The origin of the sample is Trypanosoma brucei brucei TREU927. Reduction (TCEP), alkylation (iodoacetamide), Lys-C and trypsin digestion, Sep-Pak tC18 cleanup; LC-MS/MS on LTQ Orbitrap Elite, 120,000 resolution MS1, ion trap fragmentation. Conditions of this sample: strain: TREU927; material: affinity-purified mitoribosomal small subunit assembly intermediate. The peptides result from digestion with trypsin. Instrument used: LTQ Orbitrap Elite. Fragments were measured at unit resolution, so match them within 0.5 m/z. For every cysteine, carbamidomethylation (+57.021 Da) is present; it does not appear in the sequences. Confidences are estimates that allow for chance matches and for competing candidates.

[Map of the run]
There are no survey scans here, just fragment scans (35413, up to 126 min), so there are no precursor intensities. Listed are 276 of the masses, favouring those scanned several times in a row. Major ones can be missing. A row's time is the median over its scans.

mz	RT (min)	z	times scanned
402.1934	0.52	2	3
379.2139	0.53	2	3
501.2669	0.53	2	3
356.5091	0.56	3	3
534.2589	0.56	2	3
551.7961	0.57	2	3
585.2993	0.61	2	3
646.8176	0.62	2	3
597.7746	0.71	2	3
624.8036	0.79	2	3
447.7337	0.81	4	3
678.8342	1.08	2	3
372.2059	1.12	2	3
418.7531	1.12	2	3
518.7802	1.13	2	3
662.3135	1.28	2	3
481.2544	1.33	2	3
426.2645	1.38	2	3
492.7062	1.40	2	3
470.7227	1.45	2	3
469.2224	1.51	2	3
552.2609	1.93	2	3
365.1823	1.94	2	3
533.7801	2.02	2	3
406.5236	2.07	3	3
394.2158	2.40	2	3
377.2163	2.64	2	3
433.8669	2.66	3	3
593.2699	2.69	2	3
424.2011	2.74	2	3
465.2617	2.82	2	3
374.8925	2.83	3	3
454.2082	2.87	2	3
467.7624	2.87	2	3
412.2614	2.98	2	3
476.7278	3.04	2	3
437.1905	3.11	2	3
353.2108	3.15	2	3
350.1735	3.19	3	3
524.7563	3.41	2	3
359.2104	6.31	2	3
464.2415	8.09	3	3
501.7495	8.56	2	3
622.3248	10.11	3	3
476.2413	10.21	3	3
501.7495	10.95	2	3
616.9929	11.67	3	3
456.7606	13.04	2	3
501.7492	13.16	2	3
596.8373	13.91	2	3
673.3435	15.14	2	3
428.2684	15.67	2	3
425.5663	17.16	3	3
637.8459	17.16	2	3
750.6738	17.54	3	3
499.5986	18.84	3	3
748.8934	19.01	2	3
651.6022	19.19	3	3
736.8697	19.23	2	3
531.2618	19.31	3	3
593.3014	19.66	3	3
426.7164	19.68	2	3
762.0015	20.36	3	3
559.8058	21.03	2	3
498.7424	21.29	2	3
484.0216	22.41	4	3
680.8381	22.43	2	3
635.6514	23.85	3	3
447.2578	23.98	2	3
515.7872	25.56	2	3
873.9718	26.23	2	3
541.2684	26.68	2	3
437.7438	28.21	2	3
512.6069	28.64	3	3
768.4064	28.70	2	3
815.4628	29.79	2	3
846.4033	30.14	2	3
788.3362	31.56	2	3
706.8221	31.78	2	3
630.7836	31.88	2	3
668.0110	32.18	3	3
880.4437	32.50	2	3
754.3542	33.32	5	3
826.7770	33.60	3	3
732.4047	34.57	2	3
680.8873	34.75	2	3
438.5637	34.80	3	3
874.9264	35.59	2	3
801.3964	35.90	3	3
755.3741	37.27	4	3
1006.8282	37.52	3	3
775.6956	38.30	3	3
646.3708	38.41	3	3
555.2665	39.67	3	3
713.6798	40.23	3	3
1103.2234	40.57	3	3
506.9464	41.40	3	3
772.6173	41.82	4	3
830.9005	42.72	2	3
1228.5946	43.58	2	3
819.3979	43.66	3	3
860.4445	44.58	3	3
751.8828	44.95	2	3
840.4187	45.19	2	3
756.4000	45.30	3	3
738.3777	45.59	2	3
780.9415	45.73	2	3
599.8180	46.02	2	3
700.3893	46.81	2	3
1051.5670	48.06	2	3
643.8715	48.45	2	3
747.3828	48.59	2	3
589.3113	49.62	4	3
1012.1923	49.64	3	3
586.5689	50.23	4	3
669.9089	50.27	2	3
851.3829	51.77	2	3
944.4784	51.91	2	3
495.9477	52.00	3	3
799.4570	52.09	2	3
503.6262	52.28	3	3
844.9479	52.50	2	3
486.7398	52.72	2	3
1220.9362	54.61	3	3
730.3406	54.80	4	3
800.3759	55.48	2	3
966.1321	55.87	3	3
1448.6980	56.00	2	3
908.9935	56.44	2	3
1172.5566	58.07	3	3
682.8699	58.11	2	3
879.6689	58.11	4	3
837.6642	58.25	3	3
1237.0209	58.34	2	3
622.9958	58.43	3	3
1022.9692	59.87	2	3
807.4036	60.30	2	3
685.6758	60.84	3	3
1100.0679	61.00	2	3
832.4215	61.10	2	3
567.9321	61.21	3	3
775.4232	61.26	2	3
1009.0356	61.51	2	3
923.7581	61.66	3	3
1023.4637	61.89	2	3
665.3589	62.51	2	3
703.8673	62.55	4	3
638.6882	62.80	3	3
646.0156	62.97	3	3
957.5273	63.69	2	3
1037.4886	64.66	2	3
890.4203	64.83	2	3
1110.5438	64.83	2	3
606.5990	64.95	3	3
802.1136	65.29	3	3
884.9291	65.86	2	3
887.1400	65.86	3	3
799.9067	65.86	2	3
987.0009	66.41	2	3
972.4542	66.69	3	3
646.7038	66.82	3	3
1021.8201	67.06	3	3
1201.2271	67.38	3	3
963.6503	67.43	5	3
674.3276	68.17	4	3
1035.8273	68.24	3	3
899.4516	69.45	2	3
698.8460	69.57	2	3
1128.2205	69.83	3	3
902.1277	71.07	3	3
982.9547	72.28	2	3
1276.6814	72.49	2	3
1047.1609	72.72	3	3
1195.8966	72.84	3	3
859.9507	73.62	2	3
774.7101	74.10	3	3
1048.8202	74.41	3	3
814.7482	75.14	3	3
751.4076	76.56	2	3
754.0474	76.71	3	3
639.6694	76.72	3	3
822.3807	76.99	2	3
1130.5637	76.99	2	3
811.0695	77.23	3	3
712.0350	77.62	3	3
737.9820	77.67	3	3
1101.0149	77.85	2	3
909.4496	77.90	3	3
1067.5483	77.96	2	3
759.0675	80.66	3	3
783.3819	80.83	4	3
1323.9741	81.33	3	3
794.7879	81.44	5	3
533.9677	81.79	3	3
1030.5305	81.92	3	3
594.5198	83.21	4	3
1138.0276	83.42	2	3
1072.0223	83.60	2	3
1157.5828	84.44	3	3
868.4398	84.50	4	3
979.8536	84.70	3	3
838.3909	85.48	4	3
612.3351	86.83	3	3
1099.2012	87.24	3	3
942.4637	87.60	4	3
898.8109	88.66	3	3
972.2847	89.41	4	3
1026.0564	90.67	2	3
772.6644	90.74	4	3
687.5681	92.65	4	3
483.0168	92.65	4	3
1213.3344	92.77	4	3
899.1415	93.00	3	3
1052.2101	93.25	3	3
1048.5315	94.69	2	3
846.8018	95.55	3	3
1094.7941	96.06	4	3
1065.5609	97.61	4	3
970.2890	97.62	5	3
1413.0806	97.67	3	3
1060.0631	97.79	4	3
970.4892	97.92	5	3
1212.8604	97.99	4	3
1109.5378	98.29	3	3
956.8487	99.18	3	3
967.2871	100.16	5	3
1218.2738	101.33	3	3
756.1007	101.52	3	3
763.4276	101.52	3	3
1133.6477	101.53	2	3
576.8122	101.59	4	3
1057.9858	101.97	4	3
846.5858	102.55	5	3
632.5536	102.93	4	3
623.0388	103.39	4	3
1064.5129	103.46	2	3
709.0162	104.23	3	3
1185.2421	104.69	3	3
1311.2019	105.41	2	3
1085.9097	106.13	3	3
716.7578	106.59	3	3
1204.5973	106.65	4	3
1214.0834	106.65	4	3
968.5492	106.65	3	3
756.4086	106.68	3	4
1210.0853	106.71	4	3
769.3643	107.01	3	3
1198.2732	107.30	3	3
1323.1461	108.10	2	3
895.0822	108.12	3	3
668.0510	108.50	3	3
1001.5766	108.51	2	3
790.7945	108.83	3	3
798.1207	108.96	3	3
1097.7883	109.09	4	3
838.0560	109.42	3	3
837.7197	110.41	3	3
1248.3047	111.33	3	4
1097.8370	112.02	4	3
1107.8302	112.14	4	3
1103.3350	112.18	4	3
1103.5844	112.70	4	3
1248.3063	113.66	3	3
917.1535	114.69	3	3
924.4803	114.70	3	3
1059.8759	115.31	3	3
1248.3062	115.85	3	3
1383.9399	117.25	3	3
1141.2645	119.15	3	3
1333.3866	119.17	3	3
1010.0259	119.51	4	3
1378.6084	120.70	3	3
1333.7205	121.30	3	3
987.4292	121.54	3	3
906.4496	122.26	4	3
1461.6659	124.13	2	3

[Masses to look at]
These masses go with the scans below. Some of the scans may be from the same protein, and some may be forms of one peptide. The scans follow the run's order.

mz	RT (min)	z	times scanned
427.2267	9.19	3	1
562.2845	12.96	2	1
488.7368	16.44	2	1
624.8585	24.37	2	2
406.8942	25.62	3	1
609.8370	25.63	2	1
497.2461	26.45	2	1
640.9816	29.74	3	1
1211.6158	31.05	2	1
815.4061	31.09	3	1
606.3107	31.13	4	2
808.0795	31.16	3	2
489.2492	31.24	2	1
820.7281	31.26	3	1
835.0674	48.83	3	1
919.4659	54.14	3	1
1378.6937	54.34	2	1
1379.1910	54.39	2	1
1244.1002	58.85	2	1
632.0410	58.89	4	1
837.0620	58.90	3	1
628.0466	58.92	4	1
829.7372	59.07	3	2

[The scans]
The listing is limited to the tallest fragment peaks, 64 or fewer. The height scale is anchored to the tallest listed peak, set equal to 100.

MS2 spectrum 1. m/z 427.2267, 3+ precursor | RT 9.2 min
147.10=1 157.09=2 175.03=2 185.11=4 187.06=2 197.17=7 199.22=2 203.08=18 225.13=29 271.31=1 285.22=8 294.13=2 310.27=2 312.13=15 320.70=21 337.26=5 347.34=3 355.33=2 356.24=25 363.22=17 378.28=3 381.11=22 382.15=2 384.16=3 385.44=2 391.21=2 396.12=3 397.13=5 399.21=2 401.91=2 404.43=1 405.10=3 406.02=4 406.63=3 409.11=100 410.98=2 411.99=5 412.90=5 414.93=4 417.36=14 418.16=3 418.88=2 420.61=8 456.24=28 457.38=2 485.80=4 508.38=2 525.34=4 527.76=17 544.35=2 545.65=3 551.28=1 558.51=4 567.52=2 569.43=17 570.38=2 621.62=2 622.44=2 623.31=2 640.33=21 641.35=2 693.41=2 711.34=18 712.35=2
Annotation: y3 +SYK = 397.13, y4 +Q = 525.34, y6 +AD = 711.34, y6++ = 356.24, y7++ +L = 412.90, b4 = 456.24, b5 +L = 569.43, b5++ = 285.22, b7++ +AD = 378.28, b9++ +QS = 485.80, b6++ or y5++ = 320.70, y5 or b6 = 640.33, b4 13C = 457.38, b5 13C = 570.38, y6 13C = 712.35
First choice: RVEALADQSYK
Confidence: 0.99
Protein: pyruvate dehydrogenase (acetyl-transferring) (Tb10.389.0890, Q388X3)

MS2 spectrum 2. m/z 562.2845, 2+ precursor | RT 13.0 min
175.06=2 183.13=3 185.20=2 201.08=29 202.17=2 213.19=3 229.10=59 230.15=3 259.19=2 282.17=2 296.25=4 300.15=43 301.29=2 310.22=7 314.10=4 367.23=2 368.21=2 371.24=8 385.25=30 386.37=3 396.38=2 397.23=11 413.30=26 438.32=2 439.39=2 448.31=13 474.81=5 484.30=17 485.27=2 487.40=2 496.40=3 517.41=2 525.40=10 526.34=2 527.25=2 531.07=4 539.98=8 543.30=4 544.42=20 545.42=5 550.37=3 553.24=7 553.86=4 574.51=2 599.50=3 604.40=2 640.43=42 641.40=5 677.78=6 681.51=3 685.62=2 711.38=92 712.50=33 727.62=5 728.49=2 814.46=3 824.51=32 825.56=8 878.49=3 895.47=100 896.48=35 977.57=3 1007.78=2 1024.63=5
Against scan 1, the neutral mass is about 156.10 Da lighter. Recurring here: scan 1's y3, y4 and y6. Shifted by that mass: that scan's b4 to 300.15 (b3 here), b5 to 413.30 (b4 here).
Annotation: y2 +YK = 310.22, y3 +S = 397.23, y4 +Q = 525.40, y5 +D = 640.43, y6 +A = 711.38, y7 +L = 824.51, y8 +A = 895.47, y8++ = 448.31, y9 +E = 1024.63, b2 +VE = 229.10, b3 +A = 300.15, b4 +L = 413.30, b5 +A = 484.30, b8 +DQS = 814.46, b9 +Y = 977.57, y8-NH3 = 878.49, b3-H2O = 282.17, a2 = 201.08, a4 = 385.25, b5 13C = 485.27, y4 13C = 526.34, y5 13C = 641.40, y6 13C = 712.50, y7 13C = 825.56, y8 13C = 896.48
First choice: VEALADQSYK
Confidence: 0.99
Protein: pyruvate dehydrogenase (acetyl-transferring) (Tb10.389.0890, Q388X3)

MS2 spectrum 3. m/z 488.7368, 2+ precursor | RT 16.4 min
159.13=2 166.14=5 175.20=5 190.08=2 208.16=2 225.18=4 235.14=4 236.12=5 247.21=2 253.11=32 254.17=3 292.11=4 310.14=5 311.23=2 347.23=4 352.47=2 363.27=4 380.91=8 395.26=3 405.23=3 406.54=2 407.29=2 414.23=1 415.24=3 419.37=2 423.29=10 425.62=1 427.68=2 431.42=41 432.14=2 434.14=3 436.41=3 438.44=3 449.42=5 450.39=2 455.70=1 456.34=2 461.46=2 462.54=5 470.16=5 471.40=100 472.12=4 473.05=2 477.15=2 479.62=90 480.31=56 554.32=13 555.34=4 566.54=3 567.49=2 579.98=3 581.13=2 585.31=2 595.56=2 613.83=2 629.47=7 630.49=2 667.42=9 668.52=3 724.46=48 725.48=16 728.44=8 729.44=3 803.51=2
Annotation: y1 +R = 175.20, y4 +FMT = 554.32, y5 +L = 667.42, y6 +G = 724.46, y7++ +H = 431.42, b2 +DH = 253.11, b3 +G = 310.14, b4 +L = 423.29, b2-H2O = 235.14, b3-H2O = 292.11, b4-H2O = 405.23, a2 = 225.18, a4 = 395.26, precursor-H2O++ = 479.62, y4 13C = 555.34, y5 13C = 668.52, y6 13C = 725.48
First choice: DHGLFMTR
Confidence: 0.99
Protein: pyruvate dehydrogenase (acetyl-transferring) (Tb10.389.0890, Q388X3)

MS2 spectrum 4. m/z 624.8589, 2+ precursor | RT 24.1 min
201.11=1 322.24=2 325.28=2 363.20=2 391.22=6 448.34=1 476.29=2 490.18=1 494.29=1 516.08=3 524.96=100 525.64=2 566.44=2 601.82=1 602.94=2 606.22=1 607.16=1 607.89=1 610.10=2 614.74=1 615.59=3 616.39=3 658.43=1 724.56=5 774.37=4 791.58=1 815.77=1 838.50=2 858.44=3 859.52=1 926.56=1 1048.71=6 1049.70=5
Annotation: y3 +PFK = 391.22, y6 +PHV = 724.56, y7 +N = 838.50, y8++ +L = 476.29, y9 +P = 1048.71, y9++ = 524.96, b8 = 858.44, b8 13C = 859.52, y9 13C = 1049.70
First choice: TVPLNPHVPFK
Confidence: 0.99
Protein: pyruvate dehydrogenase (acetyl-transferring) (Tb10.389.0890, Q388X3)

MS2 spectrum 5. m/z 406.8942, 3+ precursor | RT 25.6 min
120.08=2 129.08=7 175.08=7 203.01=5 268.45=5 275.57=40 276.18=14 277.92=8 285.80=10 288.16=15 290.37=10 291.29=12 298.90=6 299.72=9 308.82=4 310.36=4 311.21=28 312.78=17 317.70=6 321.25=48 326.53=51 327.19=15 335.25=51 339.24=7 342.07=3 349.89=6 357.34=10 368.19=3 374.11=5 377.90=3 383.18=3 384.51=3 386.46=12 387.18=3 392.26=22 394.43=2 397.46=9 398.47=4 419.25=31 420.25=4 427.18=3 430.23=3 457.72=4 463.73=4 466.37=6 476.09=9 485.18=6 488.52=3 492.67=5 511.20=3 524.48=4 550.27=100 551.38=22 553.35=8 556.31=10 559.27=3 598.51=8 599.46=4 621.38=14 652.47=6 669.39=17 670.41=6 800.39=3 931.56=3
Annotation: y1 +R = 175.08, y2 +I = 288.16, y3 +M = 419.25, y4 +M = 550.27, y4++ = 275.57, y5 +A = 621.38, y5++ = 311.21, y9++ = 553.35, b4 = 485.18, b5++ +L = 299.72, b6 +A = 669.39, b6++ = 335.25, b7 +M = 800.39, b8 +M = 931.56, b8++ = 466.37, y3 13C = 420.25, y4 13C = 551.38, b6 13C = 670.41
First choice: IKENLAMMIR
Confidence: 0.99
Protein: pyruvate dehydrogenase (acetyl-transferring) (Tb10.389.0890, Q388X3)

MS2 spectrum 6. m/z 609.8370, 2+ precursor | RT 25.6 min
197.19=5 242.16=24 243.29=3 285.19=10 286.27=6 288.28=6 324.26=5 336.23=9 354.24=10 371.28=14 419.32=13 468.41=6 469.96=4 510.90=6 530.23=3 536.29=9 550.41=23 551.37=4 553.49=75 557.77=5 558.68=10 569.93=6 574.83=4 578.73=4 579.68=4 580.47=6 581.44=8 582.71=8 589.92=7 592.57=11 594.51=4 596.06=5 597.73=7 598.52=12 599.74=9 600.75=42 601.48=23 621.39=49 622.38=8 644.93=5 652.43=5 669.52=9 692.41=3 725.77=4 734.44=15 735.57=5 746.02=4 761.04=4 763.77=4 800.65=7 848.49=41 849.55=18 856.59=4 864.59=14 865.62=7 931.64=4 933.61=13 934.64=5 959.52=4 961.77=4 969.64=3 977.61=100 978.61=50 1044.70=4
Same neutral mass as scan 5, in a different charge state and at about the same time. Recurring here: scan 5's b6, b7, b8, y2, y3, y4, y5 and y9++.
Annotation: y2 +IR = 288.28, y3 +M = 419.32, y4 +M = 550.41, y5 +A = 621.39, y6 +L = 734.44, y7 +N = 848.49, y8 +E = 977.61, y9++ +K = 553.49, b2 +IK = 242.16, b3 +E = 371.28, b5 +NL = 598.52, b6 +A = 669.52, b7 +M = 800.65, b8 +M = 931.64, b9 +I = 1044.70, y8-H2O = 959.52, b3-NH3 = 354.24, b4-NH3 = 468.41, b5-H2O = 580.47, b5-NH3 = 581.44, b6-NH3 = 652.43, precursor-H2O++ = 600.75, y4 13C = 551.37, y5 13C = 622.38, y6 13C = 735.57, y7 13C = 849.55, y8 13C = 978.61
First choice: IKENLAMMIR
Confidence: 0.99
Protein: pyruvate dehydrogenase (acetyl-transferring) (Tb10.389.0890, Q388X3)

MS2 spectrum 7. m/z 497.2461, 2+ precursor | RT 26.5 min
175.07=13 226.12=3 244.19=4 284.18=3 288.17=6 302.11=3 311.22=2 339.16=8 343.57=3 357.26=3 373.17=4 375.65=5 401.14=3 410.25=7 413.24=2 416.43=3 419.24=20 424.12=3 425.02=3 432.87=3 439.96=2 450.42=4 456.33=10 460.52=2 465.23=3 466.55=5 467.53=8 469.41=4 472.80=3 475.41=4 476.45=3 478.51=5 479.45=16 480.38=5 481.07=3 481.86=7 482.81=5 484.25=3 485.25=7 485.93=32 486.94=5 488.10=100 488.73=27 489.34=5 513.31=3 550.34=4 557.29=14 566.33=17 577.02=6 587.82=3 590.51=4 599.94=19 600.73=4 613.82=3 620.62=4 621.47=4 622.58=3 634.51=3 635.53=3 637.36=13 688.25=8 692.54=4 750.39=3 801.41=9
Compared with scan 5, this peptide measures about 225.18 Da lighter. Shared peaks include scan 5's y1, y2 and y3.
Annotation: y1 +R = 175.07, y2 +I = 288.17, y3 +M = 419.24, y4 +M[Oxidation] = 566.33, y5 +A = 637.36, y6 +L = 750.39, b2 +EN = 244.19, b3 +L = 357.26, b2-H2O = 226.12, b3-H2O = 339.16, b4-H2O = 410.25, b5-H2O = 557.29, b6-H2O = 688.25, b7-H2O = 801.41, precursor-H2O++ = 488.10
First choice: ENLAM[Oxidation]MIR
Confidence: 0.98
Protein: pyruvate dehydrogenase (acetyl-transferring) (Tb10.389.0890, Q388X3)

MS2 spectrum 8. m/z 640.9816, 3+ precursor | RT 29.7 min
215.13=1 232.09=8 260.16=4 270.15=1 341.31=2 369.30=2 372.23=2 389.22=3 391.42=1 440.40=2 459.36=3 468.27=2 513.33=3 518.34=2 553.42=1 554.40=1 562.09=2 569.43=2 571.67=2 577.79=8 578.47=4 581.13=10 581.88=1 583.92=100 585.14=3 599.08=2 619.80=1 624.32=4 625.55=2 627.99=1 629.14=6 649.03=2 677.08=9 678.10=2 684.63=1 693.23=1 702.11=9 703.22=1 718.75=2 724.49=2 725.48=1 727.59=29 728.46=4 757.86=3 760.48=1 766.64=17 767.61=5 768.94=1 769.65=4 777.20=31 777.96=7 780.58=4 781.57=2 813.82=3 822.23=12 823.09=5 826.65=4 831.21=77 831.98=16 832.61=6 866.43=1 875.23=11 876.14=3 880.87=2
Annotation: y11++ = 677.08, y12++ +T = 727.59, y13++ +V = 777.20, y14++ +V = 826.65, y15++ +P = 875.23, y15+++ = 583.92, b4 = 369.30, b5 +V = 468.27, b6 +T = 569.43, b14++ = 757.86, y3-H2O = 389.22
First choice: GDPVVTGYRDHGLFMTR
Confidence: 0.99
Protein: pyruvate dehydrogenase (acetyl-transferring) (Tb10.389.0890, Q388X3)

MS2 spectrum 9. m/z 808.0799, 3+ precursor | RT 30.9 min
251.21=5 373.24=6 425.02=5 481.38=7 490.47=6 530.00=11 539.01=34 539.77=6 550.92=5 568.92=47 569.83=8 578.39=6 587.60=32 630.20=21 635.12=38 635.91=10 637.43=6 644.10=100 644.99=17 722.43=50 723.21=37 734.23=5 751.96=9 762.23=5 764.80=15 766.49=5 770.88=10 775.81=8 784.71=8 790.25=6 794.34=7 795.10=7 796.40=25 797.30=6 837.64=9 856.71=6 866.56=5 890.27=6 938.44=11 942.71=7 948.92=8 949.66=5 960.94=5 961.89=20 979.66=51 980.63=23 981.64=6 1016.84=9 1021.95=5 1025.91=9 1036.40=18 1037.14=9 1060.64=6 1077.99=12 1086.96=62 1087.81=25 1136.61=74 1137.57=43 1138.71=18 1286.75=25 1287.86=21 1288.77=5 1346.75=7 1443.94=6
Annotation: y3 +PEK = 373.24, y6 +TYE = 766.49, y7 +A = 837.64, y8 +T = 938.44, y10 +PT = 1136.61, y10++ = 568.92, y12 +PI = 1346.75, y13 +P = 1443.94, y13++ = 722.43, y19++ = 1036.40, y20++ +T = 1086.96, b2 +LH = 251.21, b8 = 866.56, b9 +L = 979.66, b9++ = 490.47, b10++ +P = 539.01, b11++ +P = 587.60, b12 +I = 1286.75, b12++ = 644.10, b18++ = 960.94, b19++ +E = 1025.91, b11-H2O++ = 578.39, b19-H2O++ = 1016.84, y21+++ or y14-NH3++ = 770.88, y20-H2O++ or y20-NH3++ = 1077.99, b9 13C = 980.63, y10 13C = 1137.57, b12 13C = 1287.86
First choice: LHTAGRDDLPPIPTTATYEPEK
Confidence: 0.99
Protein: pyruvate dehydrogenase (acetyl-transferring) (Tb10.389.0890, Q388X3)

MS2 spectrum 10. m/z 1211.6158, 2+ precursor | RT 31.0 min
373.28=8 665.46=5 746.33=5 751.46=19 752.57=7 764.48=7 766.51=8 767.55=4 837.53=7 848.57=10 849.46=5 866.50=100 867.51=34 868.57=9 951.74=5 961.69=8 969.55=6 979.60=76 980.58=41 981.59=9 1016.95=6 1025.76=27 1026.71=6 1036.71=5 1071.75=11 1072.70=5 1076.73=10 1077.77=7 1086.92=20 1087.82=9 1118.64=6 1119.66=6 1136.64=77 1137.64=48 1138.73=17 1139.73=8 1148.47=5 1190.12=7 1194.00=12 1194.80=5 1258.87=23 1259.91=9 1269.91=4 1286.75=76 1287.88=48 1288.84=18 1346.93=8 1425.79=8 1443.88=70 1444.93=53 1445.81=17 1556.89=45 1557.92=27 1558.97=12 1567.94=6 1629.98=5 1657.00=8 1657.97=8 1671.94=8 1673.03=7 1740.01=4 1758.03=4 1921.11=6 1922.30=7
The same neutral mass as scan 9, at another charge and at about the same time. Shared peaks include scan 9's b12, b19++, y3, y6, y7, y10, y13 and y20++.
Annotation: y3 +PEK = 373.28, y5 +YE = 665.46, y6 +T = 766.51, y7 +A = 837.53, y10 +PTT = 1136.64, y13 +PPI = 1443.88, y14 +L = 1556.89, y15 +D = 1671.94, y20++ = 1086.92, b7 = 751.46, b8 +D = 866.50, b9 +L = 979.60, b10 +P = 1076.73, b12 +PI = 1286.75, b16 = 1657.00, b17 +T = 1758.03, b18 +Y = 1921.11, b19++ +E = 1025.76, y10-H2O = 1118.64, y10-NH3 = 1119.66, y13-H2O = 1425.79, b8-H2O = 848.57, b9-H2O = 961.69, b15-H2O = 1567.94, b17-H2O = 1740.01, b7 13C = 752.57, y6 13C = 767.55, b8 13C = 867.51, b9 13C = 980.58, b10 13C = 1077.77, y10 13C = 1137.64, b12 13C = 1287.88, y13 13C = 1444.93, y14 13C = 1557.92, b16 13C = 1657.97, y15 13C = 1673.03, b18 13C = 1922.30
First choice: LHTAGRDDLPPIPTTATYEPEK
Confidence: 0.99
Protein: pyruvate dehydrogenase (acetyl-transferring) (Tb10.389.0890, Q388X3)

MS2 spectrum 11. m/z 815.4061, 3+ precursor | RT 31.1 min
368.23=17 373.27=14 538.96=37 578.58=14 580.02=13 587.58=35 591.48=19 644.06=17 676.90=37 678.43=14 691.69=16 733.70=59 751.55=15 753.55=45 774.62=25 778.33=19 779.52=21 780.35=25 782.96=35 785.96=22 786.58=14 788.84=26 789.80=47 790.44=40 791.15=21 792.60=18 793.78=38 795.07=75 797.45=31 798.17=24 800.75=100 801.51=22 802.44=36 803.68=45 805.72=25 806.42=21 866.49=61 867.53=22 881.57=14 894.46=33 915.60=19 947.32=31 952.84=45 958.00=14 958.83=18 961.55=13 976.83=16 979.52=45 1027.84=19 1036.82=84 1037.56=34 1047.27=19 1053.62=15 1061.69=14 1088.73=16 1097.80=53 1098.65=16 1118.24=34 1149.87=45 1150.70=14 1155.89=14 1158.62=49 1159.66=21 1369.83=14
Relative to scan 9, this peptide measures about 21.98 Da heavier. The peaks in common include scan 9's b8, b9, b10++, b11++, b12++ and y3. Shifted by that mass, divided by the ion's charge: scan 9's b19++ to 1036.82, y10 to 1158.62, y10++ to 580.02, y13++ to 733.70, y19++ to 1047.27.
Annotation: y3 +PEK = 373.27, y9 = 1061.69, y10 +P = 1158.62, y10++ = 580.02, y13++ +PPI = 733.70, y14++ +L = 789.80, y19++ = 1047.27, y20++ +T = 1097.80, b7 = 751.55, b8 +D = 866.49, b9 +L = 979.52, b10++ +P = 538.96, b11++ +P = 587.58, b12++ +I = 644.06, b15++ +PTT = 793.78, b19++ = 1036.82, b19+++ = 691.69, b21++ +PE = 1149.87, y20-H2O++ = 1088.73, b11-H2O++ = 578.58, b8 13C = 867.53, y10 13C = 1159.66
First choice: LHTAGRDDLPPIPTTATYEPEK + a sodium ion in place of a proton (+21.982 Da) (site open)
Confidence: 0.90
Protein: pyruvate dehydrogenase (acetyl-transferring) (Tb10.389.0890, Q388X3)

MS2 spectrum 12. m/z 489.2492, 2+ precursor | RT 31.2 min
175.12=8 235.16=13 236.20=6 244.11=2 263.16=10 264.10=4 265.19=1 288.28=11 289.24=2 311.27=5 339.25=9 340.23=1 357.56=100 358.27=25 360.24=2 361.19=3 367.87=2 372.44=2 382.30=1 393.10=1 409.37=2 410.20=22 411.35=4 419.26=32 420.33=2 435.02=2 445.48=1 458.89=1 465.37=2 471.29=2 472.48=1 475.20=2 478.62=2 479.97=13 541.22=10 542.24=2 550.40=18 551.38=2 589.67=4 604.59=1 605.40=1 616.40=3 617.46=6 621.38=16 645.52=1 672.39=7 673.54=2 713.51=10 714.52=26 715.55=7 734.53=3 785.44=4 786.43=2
Against scan 7, the neutral mass is about 15.99 Da lighter. Recurring here: that scan's b2, y1, y2 and y3. Moved by the same mass: that scan's y4 to 550.40, y5 to 621.38, y6 to 734.53.
Annotation: y1 +R = 175.12, y2 +I = 288.28, y3 +M = 419.26, y4 +M = 550.40, y5 +A = 621.38, y5++ = 311.27, y6 +L = 734.53, y6++ = 367.87, b2 +EN = 244.11, b3-H2O = 339.25, b4-H2O = 410.20, b5-H2O = 541.22, b6-H2O = 672.39, b7-H2O = 785.44, y3 13C = 420.33, y4 13C = 551.38, b6-H2O 13C = 673.54
First choice: ENLAMMIR
Confidence: 0.99
Protein: pyruvate dehydrogenase (acetyl-transferring) (Tb10.389.0890, Q388X3)

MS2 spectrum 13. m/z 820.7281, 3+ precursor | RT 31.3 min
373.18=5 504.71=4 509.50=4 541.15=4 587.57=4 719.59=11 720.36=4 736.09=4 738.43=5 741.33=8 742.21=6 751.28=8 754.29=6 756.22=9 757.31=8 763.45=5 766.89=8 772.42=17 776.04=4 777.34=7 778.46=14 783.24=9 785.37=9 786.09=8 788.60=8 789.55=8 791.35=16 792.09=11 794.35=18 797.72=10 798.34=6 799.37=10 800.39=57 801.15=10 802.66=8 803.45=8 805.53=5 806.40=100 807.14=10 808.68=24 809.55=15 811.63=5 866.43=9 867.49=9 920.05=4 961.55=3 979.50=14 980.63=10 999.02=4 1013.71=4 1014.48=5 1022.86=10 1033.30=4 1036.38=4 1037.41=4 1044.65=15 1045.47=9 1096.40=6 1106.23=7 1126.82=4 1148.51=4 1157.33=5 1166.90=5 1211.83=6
Annotation: y3 +PEK = 373.18, y13++ = 741.33, y14++ +L = 797.72, y21+++ = 783.24, b7 = 751.28, b8 +D = 866.43, b9 +L = 979.50, b19++ = 1044.65, b21+++ +PE = 772.42, b9 13C = 980.63
First choice: LHTAGRDDLPPIPTTATYEPEK, carrying a calcium ion in place of two protons (+37.947 Da) at an undetermined site
Confidence: 0.40
Protein: pyruvate dehydrogenase (acetyl-transferring) (Tb10.389.0890, Q388X3), if the peptide is right

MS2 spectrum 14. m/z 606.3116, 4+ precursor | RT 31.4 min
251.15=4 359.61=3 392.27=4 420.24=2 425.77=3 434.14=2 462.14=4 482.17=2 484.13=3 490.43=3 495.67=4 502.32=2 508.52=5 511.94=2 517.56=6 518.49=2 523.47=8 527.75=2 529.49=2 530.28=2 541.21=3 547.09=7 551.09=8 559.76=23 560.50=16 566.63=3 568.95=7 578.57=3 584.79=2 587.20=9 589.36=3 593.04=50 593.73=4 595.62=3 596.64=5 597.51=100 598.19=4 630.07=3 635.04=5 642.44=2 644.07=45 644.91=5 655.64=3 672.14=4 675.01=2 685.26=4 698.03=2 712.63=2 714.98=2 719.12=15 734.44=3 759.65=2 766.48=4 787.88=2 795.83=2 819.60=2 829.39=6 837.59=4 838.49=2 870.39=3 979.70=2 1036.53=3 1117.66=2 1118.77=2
Same neutral mass as scan 9, in a different charge state and at about the same time. The peaks in common include scan 9's b2, b11++, b12++, y6 and y7.
Annotation: y6 = 766.48, y7 +A = 837.59, b2 +LH = 251.15, b11++ = 587.20, b12++ +I = 644.07, y10-H2O++ = 559.76, y20-H2O+++ or y20-NH3+++ = 719.12, y7 13C = 838.49
First choice: LHTAGRDDLPPIPTTATYEPEK
Confidence: 0.99
Protein: pyruvate dehydrogenase (acetyl-transferring) (Tb10.389.0890, Q388X3)

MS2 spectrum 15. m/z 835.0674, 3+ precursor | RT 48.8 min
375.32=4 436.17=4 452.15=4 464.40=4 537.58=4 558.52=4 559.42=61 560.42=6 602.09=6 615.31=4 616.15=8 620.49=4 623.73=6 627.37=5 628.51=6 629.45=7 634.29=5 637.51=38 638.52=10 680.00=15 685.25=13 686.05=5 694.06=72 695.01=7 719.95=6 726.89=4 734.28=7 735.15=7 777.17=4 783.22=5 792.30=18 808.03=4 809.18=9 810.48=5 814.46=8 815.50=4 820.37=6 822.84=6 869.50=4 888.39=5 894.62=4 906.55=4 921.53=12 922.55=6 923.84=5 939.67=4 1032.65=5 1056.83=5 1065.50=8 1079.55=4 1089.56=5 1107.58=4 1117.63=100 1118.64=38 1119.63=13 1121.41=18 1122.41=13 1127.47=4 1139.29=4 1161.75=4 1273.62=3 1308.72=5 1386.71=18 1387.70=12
Annotation: y3 +LSR = 375.32, y8 = 921.53, y10 +PV = 1117.63, y10++ = 559.42, y11++ +I = 616.15, b5 = 615.31, b7 +CI = 888.39, b11 = 1273.62, b11++ = 637.51, b12 +I = 1386.71, b12++ = 694.06, b14++ +PV = 792.30, b20++ = 1121.41, b12-H2O++ or b12-NH3++ = 685.25, y8 13C = 922.55, y10 13C = 1118.64, b12 13C = 1387.70
First choice: GFCHLCIGQEAIPVGM[Oxidation]ENVLSR
Confidence: 0.90
Protein: pyruvate dehydrogenase (acetyl-transferring) (Tb10.389.0890, Q388X3)

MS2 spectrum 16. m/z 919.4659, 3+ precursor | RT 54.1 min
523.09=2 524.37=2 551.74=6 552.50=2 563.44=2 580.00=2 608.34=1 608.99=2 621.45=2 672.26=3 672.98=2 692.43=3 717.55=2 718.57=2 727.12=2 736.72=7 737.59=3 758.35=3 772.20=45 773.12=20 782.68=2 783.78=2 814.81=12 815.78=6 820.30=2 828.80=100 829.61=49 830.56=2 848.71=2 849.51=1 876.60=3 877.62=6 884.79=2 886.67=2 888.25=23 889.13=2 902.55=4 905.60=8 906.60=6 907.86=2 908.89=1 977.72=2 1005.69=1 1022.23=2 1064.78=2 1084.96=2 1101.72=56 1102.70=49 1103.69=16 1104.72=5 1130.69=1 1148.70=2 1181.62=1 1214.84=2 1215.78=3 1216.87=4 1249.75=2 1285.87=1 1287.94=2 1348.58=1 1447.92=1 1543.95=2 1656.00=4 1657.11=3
Annotation: y6 = 717.55, y8 +GM = 905.60, y10 +PV = 1101.72, y21++ = 1215.78, b7 = 884.79, b12++ = 736.72, b14 +AI = 1656.00, b14++ = 828.80, y14++ or b13++ = 772.20, y8 13C = 906.60, y10 13C = 1102.70, b14 13C = 1657.11
First choice: IRGFCHLCIGQEAIPVGMENVLSR
Confidence: 0.99
Protein: pyruvate dehydrogenase (acetyl-transferring) (Tb10.389.0890, Q388X3)

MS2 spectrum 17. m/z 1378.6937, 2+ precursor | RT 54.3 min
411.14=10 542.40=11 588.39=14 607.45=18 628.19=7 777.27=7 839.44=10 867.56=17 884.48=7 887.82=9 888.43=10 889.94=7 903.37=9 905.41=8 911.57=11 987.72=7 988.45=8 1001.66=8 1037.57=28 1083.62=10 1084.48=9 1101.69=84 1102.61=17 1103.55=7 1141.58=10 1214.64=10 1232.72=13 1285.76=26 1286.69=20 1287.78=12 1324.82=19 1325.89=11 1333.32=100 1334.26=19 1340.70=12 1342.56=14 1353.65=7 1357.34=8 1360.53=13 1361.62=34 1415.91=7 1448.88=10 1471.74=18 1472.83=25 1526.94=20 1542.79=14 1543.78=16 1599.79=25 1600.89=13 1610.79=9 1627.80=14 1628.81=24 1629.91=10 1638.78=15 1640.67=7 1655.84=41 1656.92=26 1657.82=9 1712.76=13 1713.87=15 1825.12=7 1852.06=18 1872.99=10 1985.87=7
Same neutral mass as scan 16, in a different charge state and at about the same time. The peaks in common include that scan's b7, b14, y8 and y10.
Annotation: y5 = 588.39, y8 +GME = 905.41, y10 +PV = 1101.69, y12 +AI = 1285.76, y15 +GQE = 1599.79, y17 +CI = 1872.99, b7 = 884.48, b11 = 1342.56, b12 +E = 1471.74, b14 +AI = 1655.84, b16 +PV = 1852.06, y8-NH3 = 888.43, y9-NH3 = 987.72, y10-H2O = 1083.62, b7-NH3 = 867.56, b11-H2O = 1324.82, b14-NH3 = 1638.78, b10 or y11 = 1214.64, y14 or b13 = 1542.79, y10 13C = 1102.61, y12 13C = 1286.69, b11-H2O 13C = 1325.89, y15 13C = 1600.89, b14 13C = 1656.92
First choice: IRGFCHLCIGQEAIPVGMENVLSR
Confidence: 0.99
Protein: pyruvate dehydrogenase (acetyl-transferring) (Tb10.389.0890, Q388X3)

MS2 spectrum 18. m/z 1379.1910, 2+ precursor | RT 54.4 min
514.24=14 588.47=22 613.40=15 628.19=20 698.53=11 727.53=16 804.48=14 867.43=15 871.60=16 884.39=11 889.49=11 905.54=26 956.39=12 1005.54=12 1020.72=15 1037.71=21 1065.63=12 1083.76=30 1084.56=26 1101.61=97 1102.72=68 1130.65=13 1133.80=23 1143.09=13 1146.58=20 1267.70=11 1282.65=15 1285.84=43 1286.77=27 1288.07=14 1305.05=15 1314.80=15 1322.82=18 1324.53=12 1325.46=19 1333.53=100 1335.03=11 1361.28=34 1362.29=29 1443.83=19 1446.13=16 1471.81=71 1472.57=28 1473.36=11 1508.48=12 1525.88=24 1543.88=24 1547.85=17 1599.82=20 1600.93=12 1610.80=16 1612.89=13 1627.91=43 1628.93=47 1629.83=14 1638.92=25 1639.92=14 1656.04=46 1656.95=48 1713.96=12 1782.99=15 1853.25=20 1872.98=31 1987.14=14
Annotation: y5 = 588.47, y8 +GME = 905.54, y10 +PV = 1101.61, y12 +AI = 1285.84, y14 +Q[Deamidated]E = 1543.88, y15 +G = 1600.93, y16 +I = 1713.96, y18 +LC = 1987.14, y23++ = 1322.82, b14-H2O = 1638.92, a14 = 1628.93, y20-H2O++ or b20-H2O++ = 1133.80, y14-H2O or b13-H2O = 1525.88, y10 13C = 1102.72, y12 13C = 1286.77
First choice: IRGFCHLCIGQ[Deamidated]EAIPVGMENVLSR
Confidence: 0.25
Close rivals: IRGFCHLCIGQEAIPVGMENVLSR isolated at M+1 0.10
Protein: pyruvate dehydrogenase (acetyl-transferring) (Tb10.389.0890, Q388X3), if the peptide is right

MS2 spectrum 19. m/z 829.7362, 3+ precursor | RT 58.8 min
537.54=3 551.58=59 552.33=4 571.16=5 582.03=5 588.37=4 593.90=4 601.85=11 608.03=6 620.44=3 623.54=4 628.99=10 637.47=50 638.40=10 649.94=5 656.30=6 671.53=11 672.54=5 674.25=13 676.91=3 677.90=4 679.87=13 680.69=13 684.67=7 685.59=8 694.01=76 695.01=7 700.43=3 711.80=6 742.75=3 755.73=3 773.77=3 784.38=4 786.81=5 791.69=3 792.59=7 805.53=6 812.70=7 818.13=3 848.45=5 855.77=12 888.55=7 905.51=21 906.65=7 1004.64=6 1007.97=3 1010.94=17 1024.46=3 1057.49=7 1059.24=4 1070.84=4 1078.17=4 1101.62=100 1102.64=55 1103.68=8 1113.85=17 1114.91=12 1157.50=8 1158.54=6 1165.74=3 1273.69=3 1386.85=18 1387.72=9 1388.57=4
Against scan 15, this peptide measures about 15.99 Da lighter. The peaks in common include that scan's b11, b11++, b12 and b12++. Shifted by that mass, divided by the ion's charge: scan 15's b20++ to 1113.85, y8 to 905.51, y10 to 1101.62, y10++ to 551.58, y11++ to 608.03.
Annotation: y5 = 588.37, y7 +ME = 848.45, y8 +G = 905.51, y9 +V = 1004.64, y10 +P = 1101.62, y10++ = 551.58, y11++ +I = 608.03, b10++ = 601.85, b11 +A = 1273.69, b11++ = 637.47, b12 +I = 1386.85, b12++ = 694.01, b20++ = 1113.85, y6-NH3 = 700.43, y8 13C = 906.65, y10 13C = 1102.64, b12 13C = 1387.72
First choice: GFCHLCIGQEAIPVGMENVLSR
Confidence: 0.99
Protein: pyruvate dehydrogenase (acetyl-transferring) (Tb10.389.0890, Q388X3)

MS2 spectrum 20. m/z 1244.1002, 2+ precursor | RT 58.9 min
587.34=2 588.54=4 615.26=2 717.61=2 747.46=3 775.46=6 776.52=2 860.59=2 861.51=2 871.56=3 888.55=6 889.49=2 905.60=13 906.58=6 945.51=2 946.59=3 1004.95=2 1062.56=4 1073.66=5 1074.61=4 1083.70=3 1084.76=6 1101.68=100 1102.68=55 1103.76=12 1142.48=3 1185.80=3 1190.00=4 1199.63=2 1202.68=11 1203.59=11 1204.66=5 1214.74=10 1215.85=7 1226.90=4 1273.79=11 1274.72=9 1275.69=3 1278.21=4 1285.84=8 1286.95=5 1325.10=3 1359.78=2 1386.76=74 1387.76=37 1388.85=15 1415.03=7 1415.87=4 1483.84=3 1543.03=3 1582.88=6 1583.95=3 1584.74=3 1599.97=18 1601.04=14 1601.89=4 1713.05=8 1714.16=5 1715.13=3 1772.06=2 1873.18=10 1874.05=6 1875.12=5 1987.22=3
The same neutral mass as scan 19, in a different charge state and at about the same time. The peaks in common include that scan's b11, b12, y5, y8 and y10.
Annotation: y5 = 588.54, y6 +E = 717.61, y8 +GM = 905.60, y10 +PV = 1101.68, y11 +I = 1214.74, y12 +A = 1285.84, y14 +QE = 1543.03, y15 +G = 1599.97, y16 +I = 1713.05, y17 +C = 1873.18, b5 = 615.26, b6 +C = 775.46, b8 +IG = 945.51, b9 +Q = 1073.66, b10 +E = 1202.68, b11 +A = 1273.79, b12 +I = 1386.76, b13 +P = 1483.84, b14 +V = 1582.88, y10-H2O = 1083.70, y10-NH3 = 1084.76, a5 = 587.34, a6 = 747.46, a7 = 860.59, b6 13C = 776.52, y8 13C = 906.58, b9 13C = 1074.61, y10 13C = 1102.68, b11 13C = 1274.72, y12 13C = 1286.95, b12 13C = 1387.76, b14 13C = 1583.95, y15 13C = 1601.04, y16 13C = 1714.16, y17 13C = 1874.05
First choice: GFCHLCIGQEAIPVGMENVLSR
Confidence: 0.99
Protein: pyruvate dehydrogenase (acetyl-transferring) (Tb10.389.0890, Q388X3)

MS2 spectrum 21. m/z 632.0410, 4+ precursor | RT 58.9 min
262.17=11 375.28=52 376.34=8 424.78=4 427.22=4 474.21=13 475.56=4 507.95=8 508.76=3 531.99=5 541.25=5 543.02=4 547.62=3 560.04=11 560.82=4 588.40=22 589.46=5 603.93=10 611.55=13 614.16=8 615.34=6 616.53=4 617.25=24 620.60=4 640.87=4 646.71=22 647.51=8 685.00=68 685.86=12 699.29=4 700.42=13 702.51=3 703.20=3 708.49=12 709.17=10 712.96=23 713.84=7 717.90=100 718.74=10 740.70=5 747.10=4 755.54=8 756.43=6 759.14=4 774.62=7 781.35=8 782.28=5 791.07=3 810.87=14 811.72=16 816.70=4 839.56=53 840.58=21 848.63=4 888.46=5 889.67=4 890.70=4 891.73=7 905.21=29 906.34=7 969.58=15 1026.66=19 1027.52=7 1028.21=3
Annotation: y2 +SR = 262.17, y3 +L = 375.28, y5 +NV = 588.40, y7++ +ME = 424.78, y14++ = 791.07, b12++ = 712.96, b15++ +PVG = 839.56, b16++ +M = 905.21, b17++ +E = 969.58, b18++ +N = 1026.66, y6-NH3 = 700.42, y13-H2O++ = 717.90, a4 or y4 = 474.21, y3 13C = 376.34, y5 13C = 589.46
First choice: GFCHLCIGQEAIPVGMENVLSR, carrying a calcium ion in place of two protons (+37.947 Da) at an undetermined site
Confidence: 0.90
Protein: pyruvate dehydrogenase (acetyl-transferring) (Tb10.389.0890, Q388X3)

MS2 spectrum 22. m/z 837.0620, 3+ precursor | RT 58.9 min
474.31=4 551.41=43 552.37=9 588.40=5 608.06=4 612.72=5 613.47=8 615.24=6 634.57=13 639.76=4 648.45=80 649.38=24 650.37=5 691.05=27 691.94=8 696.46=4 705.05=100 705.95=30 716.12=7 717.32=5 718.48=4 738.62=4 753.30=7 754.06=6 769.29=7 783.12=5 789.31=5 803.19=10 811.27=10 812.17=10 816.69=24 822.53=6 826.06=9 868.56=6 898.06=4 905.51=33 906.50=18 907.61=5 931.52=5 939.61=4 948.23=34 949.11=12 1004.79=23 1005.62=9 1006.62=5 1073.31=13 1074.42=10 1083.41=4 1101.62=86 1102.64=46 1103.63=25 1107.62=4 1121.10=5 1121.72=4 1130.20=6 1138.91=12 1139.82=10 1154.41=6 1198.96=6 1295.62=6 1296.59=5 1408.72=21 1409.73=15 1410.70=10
Against scan 19, the neutral mass is about 21.98 Da heavier. The peaks in common include that scan's y5, y8, y10, y10++ and y11++. Shifted by that mass, divided by the ion's charge: scan 19's b11 to 1295.62, b11++ to 648.45, b12 to 1408.72, b12++ to 705.05.
Annotation: y4 = 474.31, y5 +N = 588.40, y8 +GME = 905.51, y10 +PV = 1101.62, y10++ = 551.41, y11++ +I = 608.06, y14++ +QE[Cation:Na]A = 783.12, y15++ +G = 811.27, y17++ +CI = 948.23, b5 = 615.24, b11 = 1295.62, b11++ = 648.45, b12 +I = 1408.72, b12++ = 705.05, b13++ +P = 753.30, b14++ +V = 803.19, y12-H2O++ = 634.57, y18++ or y9 = 1004.79, y19++ or b9 = 1073.31, y8 13C = 906.50, y10 13C = 1102.64, b11 13C = 1296.59, b12 13C = 1409.73
First choice: GFCHLCIGQEAIPVGMENVLSR, carrying a sodium ion in place of a proton (+21.982 Da) at an undetermined site
Confidence: 0.90
Protein: pyruvate dehydrogenase (acetyl-transferring) (Tb10.389.0890, Q388X3)

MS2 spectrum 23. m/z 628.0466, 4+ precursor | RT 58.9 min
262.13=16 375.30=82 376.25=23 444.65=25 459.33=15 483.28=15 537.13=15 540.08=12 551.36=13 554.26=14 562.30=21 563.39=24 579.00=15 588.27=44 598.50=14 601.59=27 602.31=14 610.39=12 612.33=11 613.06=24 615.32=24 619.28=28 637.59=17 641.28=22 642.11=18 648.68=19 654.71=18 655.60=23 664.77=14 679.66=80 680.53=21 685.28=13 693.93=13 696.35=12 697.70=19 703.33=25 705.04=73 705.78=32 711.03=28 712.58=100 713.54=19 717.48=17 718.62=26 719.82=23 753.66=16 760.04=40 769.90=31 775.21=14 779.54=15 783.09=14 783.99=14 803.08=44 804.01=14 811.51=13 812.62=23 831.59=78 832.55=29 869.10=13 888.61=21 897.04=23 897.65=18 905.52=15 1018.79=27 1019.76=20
Annotation: nothing assigned
First choice: no confident match

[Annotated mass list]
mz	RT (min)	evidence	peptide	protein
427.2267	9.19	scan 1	RVEALADQSYK	pyruvate dehydrogenase (acetyl-transferring) (Q388X3)
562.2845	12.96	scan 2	VEALADQSYK	pyruvate dehydrogenase (acetyl-transferring) (Q388X3)
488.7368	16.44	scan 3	DHGLFMTR	pyruvate dehydrogenase (acetyl-transferring) (Q388X3)
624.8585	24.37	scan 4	TVPLNPHVPFK	pyruvate dehydrogenase (acetyl-transferring) (Q388X3)
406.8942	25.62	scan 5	IKENLAMMIR	pyruvate dehydrogenase (acetyl-transferring) (Q388X3)
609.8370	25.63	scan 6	IKENLAMMIR	pyruvate dehydrogenase (acetyl-transferring) (Q388X3)
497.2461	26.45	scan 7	ENLAM[Oxidation]MIR	pyruvate dehydrogenase (acetyl-transferring) (Q388X3)
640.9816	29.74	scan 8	GDPVVTGYRDHGLFMTR	pyruvate dehydrogenase (acetyl-transferring) (Q388X3)
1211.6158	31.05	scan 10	LHTAGRDDLPPIPTTATYEPEK	pyruvate dehydrogenase (acetyl-transferring) (Q388X3)
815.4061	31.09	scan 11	LHTAGRDDLPPIPTTATYEPEK, carrying a sodium ion in place of a proton (+21.982 Da) at an undetermined site	pyruvate dehydrogenase (acetyl-transferring) (Q388X3)
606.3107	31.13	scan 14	LHTAGRDDLPPIPTTATYEPEK	pyruvate dehydrogenase (acetyl-transferring) (Q388X3)
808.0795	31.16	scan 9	LHTAGRDDLPPIPTTATYEPEK	pyruvate dehydrogenase (acetyl-transferring) (Q388X3)
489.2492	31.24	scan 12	ENLAMMIR	pyruvate dehydrogenase (acetyl-transferring) (Q388X3)
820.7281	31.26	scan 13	LHTAGRDDLPPIPTTATYEPEK with a calcium ion in place of two protons (+37.947 Da); the site is not settled (only a guess)	pyruvate dehydrogenase (acetyl-transferring) (Q388X3), if the peptide is right
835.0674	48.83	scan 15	GFCHLCIGQEAIPVGM[Oxidation]ENVLSR	pyruvate dehydrogenase (acetyl-transferring) (Q388X3)
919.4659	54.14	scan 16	IRGFCHLCIGQEAIPVGMENVLSR	pyruvate dehydrogenase (acetyl-transferring) (Q388X3)
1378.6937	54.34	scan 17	IRGFCHLCIGQEAIPVGMENVLSR	pyruvate dehydrogenase (acetyl-transferring) (Q388X3)
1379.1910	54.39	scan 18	IRGFCHLCIGQ[Deamidated]EAIPVGMENVLSR (only a guess)	pyruvate dehydrogenase (acetyl-transferring) (Q388X3), if the peptide is right
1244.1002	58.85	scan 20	GFCHLCIGQEAIPVGMENVLSR	pyruvate dehydrogenase (acetyl-transferring) (Q388X3)
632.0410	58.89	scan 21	GFCHLCIGQEAIPVGMENVLSR, carrying a calcium ion in place of two protons (+37.947 Da) at an undetermined site	pyruvate dehydrogenase (acetyl-transferring) (Q388X3)
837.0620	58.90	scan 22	GFCHLCIGQEAIPVGMENVLSR with a sodium ion in place of a proton (+21.982 Da) (unlocalised)	pyruvate dehydrogenase (acetyl-transferring) (Q388X3)
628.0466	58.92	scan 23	unassigned	-
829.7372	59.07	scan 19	GFCHLCIGQEAIPVGMENVLSR	pyruvate dehydrogenase (acetyl-transferring) (Q388X3)

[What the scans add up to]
- Scans 1, 2, 3, 4, 5, 6, 7, 8, 9, 10, 11, 12, 14, 15, 16, 17, 19, 20, 21 and 22: 10 peptides of pyruvate dehydrogenase (acetyl-transferring) (Tb10.389.0890, Q388X3). These scans cover residues 14-56, 59-69 and 73-113 of its 378 residues. Scans 13 and 18 may belong here too.